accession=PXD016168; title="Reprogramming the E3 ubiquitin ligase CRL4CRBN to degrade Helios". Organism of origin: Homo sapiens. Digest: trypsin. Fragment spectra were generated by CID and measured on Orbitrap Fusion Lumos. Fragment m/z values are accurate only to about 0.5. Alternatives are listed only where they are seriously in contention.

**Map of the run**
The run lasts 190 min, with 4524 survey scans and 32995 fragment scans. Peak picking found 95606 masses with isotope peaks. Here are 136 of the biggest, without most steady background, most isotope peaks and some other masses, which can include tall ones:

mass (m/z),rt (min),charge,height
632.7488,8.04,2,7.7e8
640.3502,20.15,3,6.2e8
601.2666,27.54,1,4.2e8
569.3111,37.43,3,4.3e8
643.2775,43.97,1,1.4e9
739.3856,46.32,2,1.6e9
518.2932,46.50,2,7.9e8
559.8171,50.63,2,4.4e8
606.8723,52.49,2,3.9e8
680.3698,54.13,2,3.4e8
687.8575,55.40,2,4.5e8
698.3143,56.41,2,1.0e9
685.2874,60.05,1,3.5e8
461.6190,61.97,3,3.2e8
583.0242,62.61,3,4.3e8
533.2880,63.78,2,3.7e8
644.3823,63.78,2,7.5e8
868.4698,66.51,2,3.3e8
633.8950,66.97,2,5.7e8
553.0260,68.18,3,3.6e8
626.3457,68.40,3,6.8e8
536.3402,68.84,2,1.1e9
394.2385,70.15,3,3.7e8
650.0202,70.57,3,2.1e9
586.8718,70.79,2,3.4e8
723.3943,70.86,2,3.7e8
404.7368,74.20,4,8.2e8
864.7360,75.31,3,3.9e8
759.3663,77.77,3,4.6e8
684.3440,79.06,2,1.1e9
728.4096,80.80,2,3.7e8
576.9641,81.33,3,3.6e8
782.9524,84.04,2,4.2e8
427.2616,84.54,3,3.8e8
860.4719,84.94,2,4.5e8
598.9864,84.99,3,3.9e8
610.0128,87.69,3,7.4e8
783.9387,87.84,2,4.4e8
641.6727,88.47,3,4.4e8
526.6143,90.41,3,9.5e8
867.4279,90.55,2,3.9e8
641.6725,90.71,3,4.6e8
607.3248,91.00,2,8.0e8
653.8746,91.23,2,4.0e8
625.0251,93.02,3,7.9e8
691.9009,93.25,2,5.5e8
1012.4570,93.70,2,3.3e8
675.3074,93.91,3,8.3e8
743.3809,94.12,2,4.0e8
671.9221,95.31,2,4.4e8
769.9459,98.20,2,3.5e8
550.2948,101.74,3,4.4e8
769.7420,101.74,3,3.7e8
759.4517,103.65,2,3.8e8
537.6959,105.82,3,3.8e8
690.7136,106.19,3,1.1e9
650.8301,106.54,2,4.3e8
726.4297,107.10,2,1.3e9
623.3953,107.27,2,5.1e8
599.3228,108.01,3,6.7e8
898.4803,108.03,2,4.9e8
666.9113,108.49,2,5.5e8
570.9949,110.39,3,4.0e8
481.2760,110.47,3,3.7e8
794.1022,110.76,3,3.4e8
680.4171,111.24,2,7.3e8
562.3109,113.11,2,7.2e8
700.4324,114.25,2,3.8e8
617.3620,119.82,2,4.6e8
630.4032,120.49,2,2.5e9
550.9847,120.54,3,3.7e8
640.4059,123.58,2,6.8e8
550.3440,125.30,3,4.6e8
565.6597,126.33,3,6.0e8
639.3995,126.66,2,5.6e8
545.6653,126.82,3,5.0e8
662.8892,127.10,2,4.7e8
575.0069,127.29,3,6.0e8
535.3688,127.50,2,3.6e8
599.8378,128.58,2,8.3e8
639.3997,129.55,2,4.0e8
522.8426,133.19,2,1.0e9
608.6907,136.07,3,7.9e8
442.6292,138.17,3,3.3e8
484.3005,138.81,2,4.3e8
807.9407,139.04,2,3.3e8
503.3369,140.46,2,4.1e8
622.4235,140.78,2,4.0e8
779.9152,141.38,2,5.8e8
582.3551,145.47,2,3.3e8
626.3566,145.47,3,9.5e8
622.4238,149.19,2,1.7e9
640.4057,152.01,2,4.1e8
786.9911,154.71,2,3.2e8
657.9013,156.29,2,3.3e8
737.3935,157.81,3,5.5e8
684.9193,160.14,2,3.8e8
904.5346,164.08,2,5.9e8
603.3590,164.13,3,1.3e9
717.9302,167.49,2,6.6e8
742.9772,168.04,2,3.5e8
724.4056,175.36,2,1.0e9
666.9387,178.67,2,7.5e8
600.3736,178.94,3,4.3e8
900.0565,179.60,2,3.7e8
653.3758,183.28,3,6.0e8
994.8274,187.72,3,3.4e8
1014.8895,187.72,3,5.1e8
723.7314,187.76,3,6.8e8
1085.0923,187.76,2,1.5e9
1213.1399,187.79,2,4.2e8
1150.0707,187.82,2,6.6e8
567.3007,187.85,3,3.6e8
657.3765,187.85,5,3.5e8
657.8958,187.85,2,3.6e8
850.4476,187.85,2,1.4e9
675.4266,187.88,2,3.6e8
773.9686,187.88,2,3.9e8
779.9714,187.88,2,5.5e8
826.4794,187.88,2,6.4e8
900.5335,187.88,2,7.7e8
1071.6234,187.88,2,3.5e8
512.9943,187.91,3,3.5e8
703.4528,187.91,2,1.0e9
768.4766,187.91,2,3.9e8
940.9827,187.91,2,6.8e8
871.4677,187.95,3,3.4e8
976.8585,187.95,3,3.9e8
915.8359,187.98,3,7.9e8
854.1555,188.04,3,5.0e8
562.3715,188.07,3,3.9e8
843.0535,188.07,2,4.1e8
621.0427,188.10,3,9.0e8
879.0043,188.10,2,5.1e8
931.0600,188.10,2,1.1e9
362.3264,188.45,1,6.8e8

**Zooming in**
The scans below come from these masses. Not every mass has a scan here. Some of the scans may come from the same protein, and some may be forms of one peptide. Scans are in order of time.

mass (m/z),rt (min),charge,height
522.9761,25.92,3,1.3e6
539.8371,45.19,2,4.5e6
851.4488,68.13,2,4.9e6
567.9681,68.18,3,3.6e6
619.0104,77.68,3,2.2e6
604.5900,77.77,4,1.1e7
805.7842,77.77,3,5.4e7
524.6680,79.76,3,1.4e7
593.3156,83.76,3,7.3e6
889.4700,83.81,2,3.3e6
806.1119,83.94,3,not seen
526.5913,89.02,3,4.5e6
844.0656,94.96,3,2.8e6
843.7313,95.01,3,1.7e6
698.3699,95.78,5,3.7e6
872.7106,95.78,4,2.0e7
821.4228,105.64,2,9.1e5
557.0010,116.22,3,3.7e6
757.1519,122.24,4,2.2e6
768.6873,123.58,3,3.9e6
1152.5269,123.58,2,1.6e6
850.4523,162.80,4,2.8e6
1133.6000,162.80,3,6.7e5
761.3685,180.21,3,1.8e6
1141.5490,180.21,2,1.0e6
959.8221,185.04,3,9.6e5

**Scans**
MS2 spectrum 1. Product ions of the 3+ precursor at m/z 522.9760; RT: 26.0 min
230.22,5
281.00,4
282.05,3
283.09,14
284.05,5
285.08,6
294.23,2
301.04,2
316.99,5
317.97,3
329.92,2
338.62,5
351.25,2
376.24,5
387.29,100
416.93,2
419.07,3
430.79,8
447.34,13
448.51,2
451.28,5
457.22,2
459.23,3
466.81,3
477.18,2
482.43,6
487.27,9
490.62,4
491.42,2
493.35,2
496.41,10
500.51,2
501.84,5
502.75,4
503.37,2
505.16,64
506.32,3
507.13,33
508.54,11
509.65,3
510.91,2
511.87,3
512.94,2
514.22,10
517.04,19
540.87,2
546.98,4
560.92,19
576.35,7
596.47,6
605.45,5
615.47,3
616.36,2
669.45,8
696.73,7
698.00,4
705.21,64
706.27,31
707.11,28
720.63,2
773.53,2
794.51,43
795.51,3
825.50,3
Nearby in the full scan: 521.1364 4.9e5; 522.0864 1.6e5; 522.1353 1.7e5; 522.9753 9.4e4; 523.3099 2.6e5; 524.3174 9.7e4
Call: (tmt)-K(tmt)ADSMEAK(tmt) - 99%
From: Rho GTPase-activating protein 30 (ARHGAP30, Q7Z6I6)
Peak annotations:
387.29 b3²⁺
794.51 y5
560.92 b6²⁺
517.04 prec-H2O³⁺
447.34 y2
496.41 b5²⁺
487.27 b5-H2O²⁺
576.35 y3
376.24 y1
795.51 y5+i
773.53 b3
448.51 y2+i

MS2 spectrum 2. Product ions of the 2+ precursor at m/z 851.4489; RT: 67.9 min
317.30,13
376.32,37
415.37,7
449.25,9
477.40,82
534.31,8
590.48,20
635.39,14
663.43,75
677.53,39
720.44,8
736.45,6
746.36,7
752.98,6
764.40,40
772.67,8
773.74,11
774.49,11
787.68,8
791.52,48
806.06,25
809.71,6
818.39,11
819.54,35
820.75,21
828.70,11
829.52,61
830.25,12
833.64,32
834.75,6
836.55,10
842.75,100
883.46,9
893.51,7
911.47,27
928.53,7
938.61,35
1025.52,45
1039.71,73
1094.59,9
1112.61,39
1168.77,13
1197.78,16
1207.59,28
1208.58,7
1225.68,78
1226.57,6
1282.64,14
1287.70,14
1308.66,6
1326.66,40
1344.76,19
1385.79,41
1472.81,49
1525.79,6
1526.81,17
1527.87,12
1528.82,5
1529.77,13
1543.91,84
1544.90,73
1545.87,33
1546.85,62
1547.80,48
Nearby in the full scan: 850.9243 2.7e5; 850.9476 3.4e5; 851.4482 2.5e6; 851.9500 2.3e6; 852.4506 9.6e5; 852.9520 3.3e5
Call: (tmt)-SC(cam)GETFNSITK(tmt) - 99%
From: FYVE, RhoGEF and PH domain-containing protein 3 (FGD3, Q5JSP0)
Peak annotations:
842.75 prec-H2O²⁺
477.40 y2
1225.68 y9 or b9
663.43 b4
1039.71 y7
791.52 y5
1025.52 b7
1385.79 y10
1326.66 b10
764.40 b5
677.53 y4
1112.61 b8
376.32 y1
938.61 y6
1207.59 b9-H2O
911.47 b6
590.48 y3
635.39 a4
1168.77 y8
317.30 b1
774.49 y5-NH3
449.25 a2
883.46 a6
1094.59 b8-H2O
534.31 b3
893.51 b6-H2O
746.36 b5-H2O
736.45 a5
1308.66 b10-H2O

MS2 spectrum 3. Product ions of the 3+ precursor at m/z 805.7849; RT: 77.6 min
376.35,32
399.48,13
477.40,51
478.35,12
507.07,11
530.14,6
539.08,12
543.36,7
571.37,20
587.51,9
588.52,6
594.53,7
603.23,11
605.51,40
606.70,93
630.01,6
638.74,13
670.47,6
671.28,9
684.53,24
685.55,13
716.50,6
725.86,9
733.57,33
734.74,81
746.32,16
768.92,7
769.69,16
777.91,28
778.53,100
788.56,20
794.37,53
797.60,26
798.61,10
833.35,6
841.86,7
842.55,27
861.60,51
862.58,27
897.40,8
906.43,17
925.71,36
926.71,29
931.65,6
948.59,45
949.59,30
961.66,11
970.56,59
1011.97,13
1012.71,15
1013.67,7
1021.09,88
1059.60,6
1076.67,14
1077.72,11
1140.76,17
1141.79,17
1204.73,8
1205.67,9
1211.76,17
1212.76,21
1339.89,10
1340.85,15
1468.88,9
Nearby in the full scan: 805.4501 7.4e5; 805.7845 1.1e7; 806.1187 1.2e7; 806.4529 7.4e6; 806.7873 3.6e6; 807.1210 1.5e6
Call: (tmt)-AAAQLLQSQAQQSGAQQTK(tmt) - 99%
From: Septin-11 (SEPTIN11, Q9NVA2)
Peak annotations:
606.70 b10²⁺
734.74 b12²⁺
861.60 y6
477.40 y2
948.59 y7
605.51 y3
925.71 b7
733.57 y4
376.35 y1
949.59 y7+i
777.91 b13²⁺
862.58 y6+i
797.60 b6
684.53 b5
571.37 b4
1211.76 b10
906.43 b16²⁺
1140.76 b9
746.32 y12²⁺
1012.71 b8
1076.67 y8
399.48 b6²⁺
685.55 b5+i
638.74 y10²⁺
539.08 y8²⁺
478.35 y2+i
507.07 b8²⁺
603.23 y9²⁺
1077.72 y8+i
1339.89 b11
798.61 b6+i
587.51 y3-H2O
1204.73 y9
543.36 a4
768.92 b13-H2O²⁺
716.50 y4-NH3
670.47 b11²⁺
931.65 y7-NH3
1059.60 y8-NH3

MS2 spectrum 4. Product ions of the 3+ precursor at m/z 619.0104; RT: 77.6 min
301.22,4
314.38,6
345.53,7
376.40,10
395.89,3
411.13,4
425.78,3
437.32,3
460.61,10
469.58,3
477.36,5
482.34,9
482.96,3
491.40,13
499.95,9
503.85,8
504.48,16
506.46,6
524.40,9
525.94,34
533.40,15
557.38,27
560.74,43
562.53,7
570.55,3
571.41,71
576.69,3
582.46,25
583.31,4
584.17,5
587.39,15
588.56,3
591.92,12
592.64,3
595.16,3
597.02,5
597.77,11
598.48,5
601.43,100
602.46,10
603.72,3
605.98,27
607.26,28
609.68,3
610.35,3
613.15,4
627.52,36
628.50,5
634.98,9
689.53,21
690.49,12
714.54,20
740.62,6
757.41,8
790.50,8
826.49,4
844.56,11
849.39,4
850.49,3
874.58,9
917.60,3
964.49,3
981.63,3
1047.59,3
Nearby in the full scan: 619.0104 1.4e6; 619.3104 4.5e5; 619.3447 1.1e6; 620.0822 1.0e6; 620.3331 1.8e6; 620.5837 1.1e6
Call: (tmt)-IEDVASHC(cam)LPQK(tmt) - 99%
From: Chromodomain-helicase-DNA-binding protein 6 (CHD6, Q8TD26)
Peak annotations:
601.43 y3
571.41 b8²⁺
714.54 y4
504.48 y2
587.39 b3
491.40 b7²⁺
844.56 b6
376.40 y1
602.46 y3+i
874.58 y5
482.34 b7-H2O²⁺
634.98 y9²⁺
506.46 y6²⁺
826.49 b6-H2O
301.22 y3²⁺
981.63 b7
588.56 b3+i

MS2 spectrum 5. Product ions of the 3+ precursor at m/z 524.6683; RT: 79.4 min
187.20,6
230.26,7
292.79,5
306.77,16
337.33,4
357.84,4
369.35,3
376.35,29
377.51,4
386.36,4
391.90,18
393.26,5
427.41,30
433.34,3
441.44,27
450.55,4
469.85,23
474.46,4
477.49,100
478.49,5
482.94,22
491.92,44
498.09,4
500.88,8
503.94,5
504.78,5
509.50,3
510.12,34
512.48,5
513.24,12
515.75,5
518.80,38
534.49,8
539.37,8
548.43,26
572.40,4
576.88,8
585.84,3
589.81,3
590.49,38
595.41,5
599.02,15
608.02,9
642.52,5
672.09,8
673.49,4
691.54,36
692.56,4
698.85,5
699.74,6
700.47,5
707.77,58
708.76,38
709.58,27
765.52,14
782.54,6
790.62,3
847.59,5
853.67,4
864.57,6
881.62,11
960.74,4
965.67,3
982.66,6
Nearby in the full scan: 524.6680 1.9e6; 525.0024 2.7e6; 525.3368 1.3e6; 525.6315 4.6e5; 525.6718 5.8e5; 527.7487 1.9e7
Call: (tmt)-RPELGVTLTK(tmt) - 99%
From: Glycogenin-1 (GYG1, P46976)
Peak annotations:
477.49 y2
491.92 b7²⁺
590.49 y3
518.80 prec-H2O³⁺
691.54 y4
376.35 y1
441.44 b6²⁺
548.43 b8²⁺
482.94 b7-H2O²⁺
391.90 b5²⁺
306.77 b3²⁺
599.02 b9²⁺
765.52 b5-NH3
881.62 b6
782.54 b5
982.66 b7
864.57 b6-NH3
847.59 y6
478.49 y2+i
595.41 b3-NH3
386.36 b1
692.56 y4+i
960.74 y7
673.49 y4-H2O
377.51 y1+i
790.62 y5
965.67 b7-NH3

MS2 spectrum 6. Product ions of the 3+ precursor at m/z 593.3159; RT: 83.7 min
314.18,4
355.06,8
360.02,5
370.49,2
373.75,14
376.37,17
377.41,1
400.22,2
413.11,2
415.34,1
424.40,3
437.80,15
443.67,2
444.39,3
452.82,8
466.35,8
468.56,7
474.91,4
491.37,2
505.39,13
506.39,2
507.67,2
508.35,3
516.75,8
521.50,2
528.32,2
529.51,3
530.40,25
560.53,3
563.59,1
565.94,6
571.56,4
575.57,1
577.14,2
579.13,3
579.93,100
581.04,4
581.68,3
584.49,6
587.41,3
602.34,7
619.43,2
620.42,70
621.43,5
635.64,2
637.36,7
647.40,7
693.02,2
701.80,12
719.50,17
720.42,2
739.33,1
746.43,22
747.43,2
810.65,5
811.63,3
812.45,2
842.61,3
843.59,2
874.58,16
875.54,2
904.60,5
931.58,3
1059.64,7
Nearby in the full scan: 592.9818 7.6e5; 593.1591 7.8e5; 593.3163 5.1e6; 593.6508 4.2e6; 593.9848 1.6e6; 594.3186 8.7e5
Call: (tmt)-WC(cam)AVQGQVDEK(tmt) - 99%
From: UL16-binding protein 2 (ULBP2, Q9BZM5) (or a close relative)
Peak annotations:
579.93 b8²⁺
620.42 y3
530.40 b7²⁺
746.43 b4
719.50 y4
376.37 y1
874.58 b5
437.80 b5²⁺
373.75 b4²⁺
505.39 y2
701.80 b10²⁺
516.75 y7²⁺
466.35 b6²⁺
452.82 y6²⁺
1059.64 b7
647.40 b3
637.36 b9²⁺
621.43 y3+i
904.60 y6
424.40 y5²⁺
931.58 b6
619.43 a3
747.43 b4+i
875.54 b5+i
720.42 y4+i
506.39 y2+i
377.41 y1+i

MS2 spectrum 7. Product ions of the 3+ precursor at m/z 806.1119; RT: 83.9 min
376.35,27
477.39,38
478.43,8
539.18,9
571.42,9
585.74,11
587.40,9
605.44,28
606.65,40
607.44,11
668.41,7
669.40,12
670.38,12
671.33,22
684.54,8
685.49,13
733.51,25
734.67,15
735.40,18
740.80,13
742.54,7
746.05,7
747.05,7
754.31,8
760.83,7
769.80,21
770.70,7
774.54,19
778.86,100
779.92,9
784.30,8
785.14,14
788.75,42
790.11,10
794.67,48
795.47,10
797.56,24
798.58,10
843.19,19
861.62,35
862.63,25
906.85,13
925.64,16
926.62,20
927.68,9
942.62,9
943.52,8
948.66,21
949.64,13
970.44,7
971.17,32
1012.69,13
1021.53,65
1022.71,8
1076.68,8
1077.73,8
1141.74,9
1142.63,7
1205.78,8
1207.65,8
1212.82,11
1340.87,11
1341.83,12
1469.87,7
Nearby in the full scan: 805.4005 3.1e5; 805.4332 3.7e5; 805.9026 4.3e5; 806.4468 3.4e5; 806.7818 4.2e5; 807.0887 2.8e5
Call: (tmt)-AAAQLLQSQ(deam)AQQSGAQQTK(tmt) - 45%; (tmt)-AAAQLLQ(deam)SQAQQSGAQQTK(tmt) - 20%; (tmt)-AAAQ(deam)LLQSQAQQSGAQQTK(tmt) - 15%; (tmt)-AAAQLLQSQAQ(deam)QSGAQQTK(tmt) - 10%
Too few site-determining ions to place the modification firmly.
From: Septin-11 (SEPTIN11, Q9NVA2)
Peak annotations (first sequence):
778.86 b13²⁺
606.65 b10²⁺
477.39 y2
861.62 y6
605.44 y3
376.35 y1
733.51 y4
862.63 y6+i
797.56 b6
948.66 y7
925.64 b7
734.67 y4+i
1012.69 b8
949.64 y7+i
906.85 b16²⁺
1212.82 b10
1340.87 b11
798.58 b6+i
1141.74 b9
587.40 y3-H2O
571.42 b4
478.43 y2+i
684.54 b5
1076.68 y8
1142.63 b9+i
970.44 b17²⁺

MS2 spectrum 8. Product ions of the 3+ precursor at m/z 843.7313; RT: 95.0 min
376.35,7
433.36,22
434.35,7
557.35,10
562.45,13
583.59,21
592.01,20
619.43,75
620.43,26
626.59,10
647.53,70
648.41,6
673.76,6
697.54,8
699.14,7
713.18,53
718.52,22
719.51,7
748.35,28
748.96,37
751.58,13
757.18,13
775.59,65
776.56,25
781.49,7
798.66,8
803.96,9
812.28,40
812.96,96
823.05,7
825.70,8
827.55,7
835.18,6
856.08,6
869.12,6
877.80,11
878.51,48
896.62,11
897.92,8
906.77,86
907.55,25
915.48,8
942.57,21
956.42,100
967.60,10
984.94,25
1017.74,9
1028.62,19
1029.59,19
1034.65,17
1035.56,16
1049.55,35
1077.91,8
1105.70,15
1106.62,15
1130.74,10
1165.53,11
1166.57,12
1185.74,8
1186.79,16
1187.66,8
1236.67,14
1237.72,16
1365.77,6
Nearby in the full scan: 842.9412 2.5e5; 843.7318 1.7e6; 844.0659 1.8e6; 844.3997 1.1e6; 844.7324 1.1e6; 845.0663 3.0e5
Call: (tmt)-DC(cam)C(cam)YSIHQMAQMGVGEGK(tmt) - 99%
From: Cysteine protease ATG4A (ATG4A, Q8WYN0)
Peak annotations:
906.77 b13²⁺ or y7
619.43 y4
647.53 b8²⁺
775.59 y6
713.18 b9²⁺
812.28 b11²⁺
748.35 b10²⁺
620.43 y4+i
776.56 y6+i
433.36 y2
718.52 y5
583.59 b7²⁺
1028.62 b6
1034.65 y8
1105.70 y9
1236.67 y10
562.45 y3
751.58 y12²⁺
1165.53 b7
915.48 b5
376.35 y1
434.35 y2+i
719.51 y5+i
869.12 b12-H2O²⁺

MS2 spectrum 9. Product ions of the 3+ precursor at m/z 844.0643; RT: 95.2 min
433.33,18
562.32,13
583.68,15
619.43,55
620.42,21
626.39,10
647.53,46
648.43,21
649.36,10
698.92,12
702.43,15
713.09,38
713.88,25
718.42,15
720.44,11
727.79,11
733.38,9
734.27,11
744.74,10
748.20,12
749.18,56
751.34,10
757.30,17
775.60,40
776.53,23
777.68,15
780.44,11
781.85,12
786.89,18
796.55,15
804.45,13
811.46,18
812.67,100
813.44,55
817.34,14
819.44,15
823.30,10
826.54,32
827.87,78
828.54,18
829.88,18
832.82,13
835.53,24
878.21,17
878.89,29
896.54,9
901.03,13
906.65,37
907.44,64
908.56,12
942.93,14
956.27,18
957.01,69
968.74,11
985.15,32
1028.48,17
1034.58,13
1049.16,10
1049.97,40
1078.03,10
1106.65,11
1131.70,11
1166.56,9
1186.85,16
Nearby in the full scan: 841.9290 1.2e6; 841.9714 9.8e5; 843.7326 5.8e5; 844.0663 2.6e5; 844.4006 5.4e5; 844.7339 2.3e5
Call: (tmt)-DC(cam)C(cam)YSIHQMAQMGVGEGK(tmt) selected as M+1 - 98%
From: Cysteine protease ATG4A (ATG4A, Q8WYN0)
Peak annotations:
812.67 b11²⁺
619.43 y4
647.53 b8²⁺
775.60 y6
713.09 b9²⁺
906.65 y7 or b13²⁺
776.53 y6+i
620.42 y4+i
828.54 b4
433.33 y2
956.27 b14²⁺
878.21 b12²⁺
1028.48 b6
718.42 y5
1034.58 y8
562.32 y3
1049.16 b16²⁺

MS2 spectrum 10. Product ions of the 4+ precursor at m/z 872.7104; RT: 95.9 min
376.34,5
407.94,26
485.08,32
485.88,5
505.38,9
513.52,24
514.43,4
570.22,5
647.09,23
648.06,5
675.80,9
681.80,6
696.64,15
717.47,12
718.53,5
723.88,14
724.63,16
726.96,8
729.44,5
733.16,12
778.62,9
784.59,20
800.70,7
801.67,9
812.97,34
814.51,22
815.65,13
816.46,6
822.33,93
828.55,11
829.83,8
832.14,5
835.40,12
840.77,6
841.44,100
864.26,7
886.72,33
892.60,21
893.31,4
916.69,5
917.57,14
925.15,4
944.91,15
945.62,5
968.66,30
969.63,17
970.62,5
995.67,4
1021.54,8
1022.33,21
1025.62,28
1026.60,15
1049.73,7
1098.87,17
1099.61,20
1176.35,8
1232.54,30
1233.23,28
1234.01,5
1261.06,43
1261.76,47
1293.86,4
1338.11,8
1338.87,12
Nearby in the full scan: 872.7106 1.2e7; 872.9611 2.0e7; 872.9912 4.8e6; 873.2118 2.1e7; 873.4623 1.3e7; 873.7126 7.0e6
Call: (tmt)-GLEC(cam)PALQHRPSPASGPGPGPGLGPGPPDEK(tmt) - 99%
From: Rho GTPase-activating protein 30 (ARHGAP30, Q7Z6I6)
Peak annotations:
1261.06 b24²⁺
485.08 y7²⁺
968.66 y7
1232.54 b23²⁺
1025.62 y8
407.94 y5²⁺
513.52 y8²⁺
647.09 y11²⁺
814.51 y5
892.60 b26³⁺
969.63 y7+i
1098.87 b20²⁺
696.64 b10²⁺
944.91 b16²⁺
1026.60 y8+i
723.88 y13²⁺
815.65 y5+i
733.16 b20³⁺
717.47 y4
505.38 y2
1338.11 b26²⁺
829.83 y16²⁺
1021.54 b18²⁺
718.53 y4+i
376.34 y1

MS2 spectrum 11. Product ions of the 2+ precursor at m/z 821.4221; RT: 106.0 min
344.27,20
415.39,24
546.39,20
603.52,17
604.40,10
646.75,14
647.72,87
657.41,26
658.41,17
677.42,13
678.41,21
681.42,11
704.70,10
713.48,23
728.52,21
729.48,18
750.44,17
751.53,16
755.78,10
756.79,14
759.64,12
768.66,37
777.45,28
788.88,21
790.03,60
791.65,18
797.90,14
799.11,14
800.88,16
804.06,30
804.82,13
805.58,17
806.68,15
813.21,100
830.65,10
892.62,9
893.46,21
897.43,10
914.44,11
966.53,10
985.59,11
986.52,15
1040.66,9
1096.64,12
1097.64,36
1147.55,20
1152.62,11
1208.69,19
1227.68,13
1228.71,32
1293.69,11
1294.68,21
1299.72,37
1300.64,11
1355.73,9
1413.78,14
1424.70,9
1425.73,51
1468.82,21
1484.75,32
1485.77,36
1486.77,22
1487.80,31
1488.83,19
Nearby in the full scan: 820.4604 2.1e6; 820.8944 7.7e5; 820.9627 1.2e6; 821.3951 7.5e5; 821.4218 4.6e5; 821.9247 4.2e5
Call: (tmt)-NAMGFSQGGQFLR - 99%
From: Palmitoyl-protein thioesterase 1 (PPT1, P50897)
Peak annotations:
415.39 b2
344.27 b1
546.39 b3
750.44 b5
805.58 y7
603.52 b4
677.42 y6
1227.68 y11
1096.64 y10
892.62 y8

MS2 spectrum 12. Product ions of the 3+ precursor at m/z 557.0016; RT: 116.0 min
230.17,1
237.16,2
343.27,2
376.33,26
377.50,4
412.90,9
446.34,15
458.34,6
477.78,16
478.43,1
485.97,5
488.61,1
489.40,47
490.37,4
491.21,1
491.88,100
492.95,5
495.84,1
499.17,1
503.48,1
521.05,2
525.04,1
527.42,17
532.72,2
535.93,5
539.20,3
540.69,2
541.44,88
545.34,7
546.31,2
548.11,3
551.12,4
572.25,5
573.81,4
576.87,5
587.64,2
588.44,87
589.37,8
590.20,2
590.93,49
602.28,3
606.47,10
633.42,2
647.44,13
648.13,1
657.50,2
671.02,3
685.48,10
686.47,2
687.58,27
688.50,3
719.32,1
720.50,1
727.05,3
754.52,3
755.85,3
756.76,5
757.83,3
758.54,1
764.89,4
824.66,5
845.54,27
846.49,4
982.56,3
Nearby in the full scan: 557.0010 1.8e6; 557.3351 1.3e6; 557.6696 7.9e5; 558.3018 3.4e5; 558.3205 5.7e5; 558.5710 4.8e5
Call: (tmt)-LDNIC(cam)HVVLK(tmt) - 99%
From: Chromodomain-helicase-DNA-binding protein 6 (CHD6, Q8TD26)
Peak annotations:
491.88 b6²⁺
541.44 b7²⁺
588.44 y3
590.93 b8²⁺
489.40 y2
687.58 y4
845.54 b5
376.33 y1
647.44 b9²⁺
685.48 b4
606.47 y8²⁺
412.90 y5²⁺
589.37 y3+i
458.34 b2
572.25 b3
824.66 y5
490.37 y2+i
377.50 y1+i
846.49 b5+i
688.50 y4+i
982.56 b6
343.27 b1
686.47 b4+i

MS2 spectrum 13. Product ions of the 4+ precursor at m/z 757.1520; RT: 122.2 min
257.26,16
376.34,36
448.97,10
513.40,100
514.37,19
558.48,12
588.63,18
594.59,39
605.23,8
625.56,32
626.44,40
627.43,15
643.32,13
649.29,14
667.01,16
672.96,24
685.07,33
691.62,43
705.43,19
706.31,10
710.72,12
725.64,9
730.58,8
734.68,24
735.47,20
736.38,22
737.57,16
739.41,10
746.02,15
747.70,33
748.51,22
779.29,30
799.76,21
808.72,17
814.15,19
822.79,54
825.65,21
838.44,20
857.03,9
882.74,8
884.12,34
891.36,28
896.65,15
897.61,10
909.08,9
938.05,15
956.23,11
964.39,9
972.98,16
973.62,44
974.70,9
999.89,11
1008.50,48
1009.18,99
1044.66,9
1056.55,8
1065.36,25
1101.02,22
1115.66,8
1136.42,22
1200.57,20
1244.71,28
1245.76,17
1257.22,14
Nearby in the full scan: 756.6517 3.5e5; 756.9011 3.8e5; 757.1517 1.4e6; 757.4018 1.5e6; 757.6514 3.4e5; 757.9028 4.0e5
Call: (tmt)-TSLSEPEAAEHSFSNGAALAAQIHK(tmt) selected as M+1 - 95%
From: Chromodomain-helicase-DNA-binding protein 6 (CHD6, Q8TD26)
Peak annotations:
513.40 y2
822.79 y14²⁺
1008.50 b18²⁺
973.62 b7
691.62 b11²⁺
626.44 y3
594.59 y15³⁺
376.34 y1
884.12 b24³⁺
685.07 y18³⁺
779.29 y13²⁺
1244.71 b10
891.36 y15²⁺
1065.36 b19²⁺
1136.42 b21²⁺
825.65 y5
705.43 y12²⁺
514.37 y2+i
808.72 b13²⁺
1245.76 b10+i
972.98 b17²⁺
627.43 y3+i
896.65 y6
897.61 y6+i
448.97 y6²⁺
974.70 b7+i
909.08 b15²⁺
1044.66 b8
1115.66 b9
730.58 b5-NH3

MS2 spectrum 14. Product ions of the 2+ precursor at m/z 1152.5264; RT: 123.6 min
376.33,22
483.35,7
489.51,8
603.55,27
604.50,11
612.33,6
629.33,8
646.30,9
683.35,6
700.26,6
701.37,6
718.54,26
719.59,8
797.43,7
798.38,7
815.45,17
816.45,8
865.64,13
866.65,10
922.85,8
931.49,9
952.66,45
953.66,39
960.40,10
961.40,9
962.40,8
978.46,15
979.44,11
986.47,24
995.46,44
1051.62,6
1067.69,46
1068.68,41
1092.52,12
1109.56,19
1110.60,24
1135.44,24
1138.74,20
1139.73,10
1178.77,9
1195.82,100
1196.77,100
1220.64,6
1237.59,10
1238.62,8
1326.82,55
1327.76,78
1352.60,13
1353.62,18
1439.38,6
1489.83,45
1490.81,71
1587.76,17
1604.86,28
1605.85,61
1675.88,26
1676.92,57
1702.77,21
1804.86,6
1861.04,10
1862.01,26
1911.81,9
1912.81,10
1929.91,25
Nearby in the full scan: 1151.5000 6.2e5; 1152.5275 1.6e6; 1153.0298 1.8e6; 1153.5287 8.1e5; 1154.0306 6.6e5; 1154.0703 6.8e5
Call: WEQGQADYMGADSFDNIK(tmt) - 99%
From: Glycogenin-1 (GYG1, P46976)
Peak annotations:
1195.82 y9
1326.82 y10
1067.69 y7
1489.83 y11
952.66 y6
995.46 y16²⁺
1604.86 y12
603.55 y3
1675.88 y13
718.54 y4
376.33 y1
1138.74 y8
1109.56 b9
815.45 b7
1587.76 y12-NH3
978.46 b8
865.64 y5
1352.60 b12
1092.52 b9-NH3
604.50 y3+i
979.44 b8+i
1912.81 b17-NH3+i
1237.59 b11
1861.04 y15
1139.73 y8+i
866.65 y5+i
960.40 b8-H2O
1178.77 y9-NH3
1911.81 b17-NH3
719.59 y4+i
489.51 y2
816.45 b7+i
1238.62 b11+i
629.33 b5
797.43 b7-H2O
483.35 b4-H2O
701.37 y4-NH3
1220.64 b11-NH3
700.26 b6
683.35 b6-NH3
612.33 b5-NH3

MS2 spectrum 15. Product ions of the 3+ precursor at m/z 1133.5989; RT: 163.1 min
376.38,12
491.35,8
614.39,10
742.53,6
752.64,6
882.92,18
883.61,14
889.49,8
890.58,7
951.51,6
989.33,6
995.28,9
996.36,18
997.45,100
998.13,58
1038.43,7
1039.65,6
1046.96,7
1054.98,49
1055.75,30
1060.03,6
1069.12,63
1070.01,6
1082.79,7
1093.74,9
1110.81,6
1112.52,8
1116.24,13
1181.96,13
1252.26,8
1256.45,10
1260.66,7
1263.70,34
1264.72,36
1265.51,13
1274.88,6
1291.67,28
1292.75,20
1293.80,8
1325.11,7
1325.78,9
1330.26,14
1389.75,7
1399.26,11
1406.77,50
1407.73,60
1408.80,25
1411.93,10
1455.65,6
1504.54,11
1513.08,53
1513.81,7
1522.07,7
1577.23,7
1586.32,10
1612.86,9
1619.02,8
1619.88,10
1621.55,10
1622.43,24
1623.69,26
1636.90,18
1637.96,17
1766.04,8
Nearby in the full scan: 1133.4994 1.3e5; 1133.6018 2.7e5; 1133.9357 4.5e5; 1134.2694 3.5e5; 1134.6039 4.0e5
Call: (tmt)-QQQQFSSLDDK(tmt)PQFPGASAEFIDK(tmt) - 99%
From: 2-oxoisovalerate dehydrogenase subunit alpha, mitochondrial (BCKDHA, P12694)
Peak annotations:
997.45 y14²⁺
1406.77 b10
1054.98 y15²⁺
1263.70 y10
1291.67 b9
1292.75 b9+i
882.92 b11²⁺
376.38 y1
614.39 b3
995.28 b13²⁺
889.49 b5
491.35 y2
1112.52 y16²⁺
1325.11 b20²⁺
1038.43 y7
951.51 y6
742.53 b4

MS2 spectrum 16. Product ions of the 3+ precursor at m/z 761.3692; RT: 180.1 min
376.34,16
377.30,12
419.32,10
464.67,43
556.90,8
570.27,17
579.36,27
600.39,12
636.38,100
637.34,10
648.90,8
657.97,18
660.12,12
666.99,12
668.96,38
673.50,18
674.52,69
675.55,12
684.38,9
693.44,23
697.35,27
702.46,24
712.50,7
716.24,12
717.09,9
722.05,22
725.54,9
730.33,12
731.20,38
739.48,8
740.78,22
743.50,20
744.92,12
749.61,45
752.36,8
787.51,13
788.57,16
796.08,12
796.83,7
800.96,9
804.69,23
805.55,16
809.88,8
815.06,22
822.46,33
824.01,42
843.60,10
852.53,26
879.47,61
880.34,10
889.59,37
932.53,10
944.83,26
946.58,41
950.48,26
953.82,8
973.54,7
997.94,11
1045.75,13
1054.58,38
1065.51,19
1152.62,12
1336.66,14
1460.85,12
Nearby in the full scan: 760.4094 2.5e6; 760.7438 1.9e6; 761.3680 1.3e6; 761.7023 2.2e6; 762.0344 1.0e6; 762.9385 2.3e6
Call: (tmt)-FSPIGGTGPSSDAGWGC(cam)MLR - 99%
From: Cysteine protease ATG4A (ATG4A, Q8WYN0)
Peak annotations:
636.38 y5
674.52 b4
879.47 y7
824.01 b15²⁺
946.58 b8
668.96 y12²⁺
731.20 b14²⁺
1054.58 b19²⁺
889.59 b7
822.46 y6
697.35 y13²⁺
579.36 y4
950.48 y8
852.53 b16²⁺ or y17-H2O²⁺
702.46 b13²⁺
693.44 b13-H2O²⁺
722.05 b14-H2O²⁺
815.06 b15-H2O²⁺
1065.51 y9
657.97 b12-H2O²⁺
788.57 b6
1336.66 y12
1045.75 b19-H2O²⁺
675.55 b4+i
796.08 y16-H2O²⁺
1152.62 y10
1460.85 b14
666.99 b12²⁺
600.39 b11-H2O²⁺
997.94 b18²⁺
932.53 b17²⁺ or y8-H2O
843.60 b16-H2O²⁺
637.34 y5+i
880.34 y7+i
419.32 y3
556.90 b10-H2O²⁺
953.82 y19²⁺

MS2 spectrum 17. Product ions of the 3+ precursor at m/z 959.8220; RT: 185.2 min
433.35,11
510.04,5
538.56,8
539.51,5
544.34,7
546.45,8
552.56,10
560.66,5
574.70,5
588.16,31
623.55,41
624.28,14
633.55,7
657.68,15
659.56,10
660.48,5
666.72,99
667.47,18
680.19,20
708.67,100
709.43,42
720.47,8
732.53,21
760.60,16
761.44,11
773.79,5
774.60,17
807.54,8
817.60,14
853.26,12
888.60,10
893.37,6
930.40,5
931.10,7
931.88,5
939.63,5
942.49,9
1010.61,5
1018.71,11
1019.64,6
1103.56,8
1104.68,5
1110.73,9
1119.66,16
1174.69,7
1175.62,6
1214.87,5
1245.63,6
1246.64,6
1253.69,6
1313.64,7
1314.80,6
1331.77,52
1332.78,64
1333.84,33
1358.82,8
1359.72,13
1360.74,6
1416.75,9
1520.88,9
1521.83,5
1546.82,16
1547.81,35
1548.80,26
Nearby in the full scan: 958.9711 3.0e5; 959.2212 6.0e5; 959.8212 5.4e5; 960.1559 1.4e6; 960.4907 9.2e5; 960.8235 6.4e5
Call: (tmt)-GS(ph)STPPGPIAALGMPDTGPGSSSLGK(tmt) - 40%; (tmt)-GSST(ph)PPGPIAALGMPDTGPGSSSLGK(tmt) - 30%; (tmt)-GSS(ph)TPPGPIAALGMPDTGPGSSSLGK(tmt) - 25%
Too few site-determining ions to place the modification firmly.
From: FYVE, RhoGEF and PH domain-containing protein 3 (FGD3, Q5JSP0)
Peak annotations (first sequence):
708.67 b13²⁺
666.72 y12²⁺
1331.77 y12
623.55 b11²⁺
1546.82 b14
760.60 y14²⁺
1119.66 y10
624.28 b4-H2O
433.35 y2
1018.71 y9
552.56 b9²⁺
659.56 b13-H3PO4²⁺
807.54 y6
720.47 y5
546.45 y3
1358.82 b12
1103.56 b9
544.34 b4-H3PO4
633.55 y4
1174.69 b10
1245.63 b11
1019.64 y9+i
893.37 b7
1246.64 b11+i
1104.68 b9+i
510.04 y9²⁺
930.40 b17²⁺

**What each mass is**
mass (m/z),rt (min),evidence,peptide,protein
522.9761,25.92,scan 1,(tmt)-K(tmt)ADSMEAK(tmt),ARHGAP30
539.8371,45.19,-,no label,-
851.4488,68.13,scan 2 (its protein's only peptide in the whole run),(tmt)-SC(cam)GETFNSITK(tmt),FGD3 (rests on one peptide)
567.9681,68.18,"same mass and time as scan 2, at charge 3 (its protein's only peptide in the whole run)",(tmt)-SC(cam)GETFNSITK(tmt),FGD3 (rests on one peptide)
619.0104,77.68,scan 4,(tmt)-IEDVASHC(cam)LPQK(tmt),CHD6
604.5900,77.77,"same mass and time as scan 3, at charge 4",(tmt)-AAAQLLQSQAQQSGAQQTK(tmt),SEPTIN11
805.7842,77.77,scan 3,(tmt)-AAAQLLQSQAQQSGAQQTK(tmt),SEPTIN11
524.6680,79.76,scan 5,(tmt)-RPELGVTLTK(tmt),GYG1
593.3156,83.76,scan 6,(tmt)-WC(cam)AVQGQVDEK(tmt),ULBP2 (or a close relative)
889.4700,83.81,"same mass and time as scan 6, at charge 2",(tmt)-WC(cam)AVQGQVDEK(tmt),ULBP2 (or a close relative)
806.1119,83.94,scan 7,(tmt)-AAAQLLQSQ(deam)AQQSGAQQTK(tmt) (site uncertain),SEPTIN11
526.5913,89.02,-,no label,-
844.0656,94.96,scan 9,(tmt)-DC(cam)C(cam)YSIHQMAQMGVGEGK(tmt) selected as M+1,ATG4A
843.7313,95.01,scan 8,(tmt)-DC(cam)C(cam)YSIHQMAQMGVGEGK(tmt),ATG4A
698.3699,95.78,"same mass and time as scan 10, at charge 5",(tmt)-GLEC(cam)PALQHRPSPASGPGPGPGLGPGPPDEK(tmt),ARHGAP30
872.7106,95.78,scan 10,(tmt)-GLEC(cam)PALQHRPSPASGPGPGPGLGPGPPDEK(tmt),ARHGAP30
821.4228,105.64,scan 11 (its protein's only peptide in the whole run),(tmt)-NAMGFSQGGQFLR,PPT1 (rests on one peptide)
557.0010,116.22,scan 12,(tmt)-LDNIC(cam)HVVLK(tmt),CHD6
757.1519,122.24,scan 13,(tmt)-TSLSEPEAAEHSFSNGAALAAQIHK(tmt) selected as M+1,CHD6
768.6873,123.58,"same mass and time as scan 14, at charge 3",WEQGQADYMGADSFDNIK(tmt),GYG1
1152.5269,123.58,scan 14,WEQGQADYMGADSFDNIK(tmt),GYG1
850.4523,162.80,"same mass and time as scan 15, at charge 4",(tmt)-QQQQFSSLDDK(tmt)PQFPGASAEFIDK(tmt),BCKDHA
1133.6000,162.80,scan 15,(tmt)-QQQQFSSLDDK(tmt)PQFPGASAEFIDK(tmt),BCKDHA
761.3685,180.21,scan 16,(tmt)-FSPIGGTGPSSDAGWGC(cam)MLR,ATG4A
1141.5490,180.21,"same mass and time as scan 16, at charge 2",(tmt)-FSPIGGTGPSSDAGWGC(cam)MLR,ATG4A
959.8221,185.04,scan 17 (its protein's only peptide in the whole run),(tmt)-GS(ph)STPPGPIAALGMPDTGPGSSSLGK(tmt) (site uncertain),FGD3 (rests on one peptide)

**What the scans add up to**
- Scans 1 and 10: 2 peptides of Rho GTPase-activating protein 30 (ARHGAP30, Q7Z6I6). These scans cover residues 446-476 and 725-732 of its 1101 residues.
- Scans 2 and 17: 2 peptides of FYVE, RhoGEF and PH domain-containing protein 3 (FGD3, Q5JSP0). These scans cover residues 6-31 and 540-550 of its 725 residues.
- Scans 4, 12 and 13: 3 peptides of Chromodomain-helicase-DNA-binding protein 6 (CHD6, Q8TD26). These scans cover residues 48-59, 2101-2110 and 2138-2162 of its 2715 residues.
- Scans 5 and 14: 2 peptides of Glycogenin-1 (GYG1, P46976). These scans cover residues 77-86 and 325-342 of its 350 residues.
- Scans 8, 9 and 16: 2 peptides of Cysteine protease ATG4A (ATG4A, Q8WYN0). These scans cover residues 61-80 and 123-140 of its 398 residues.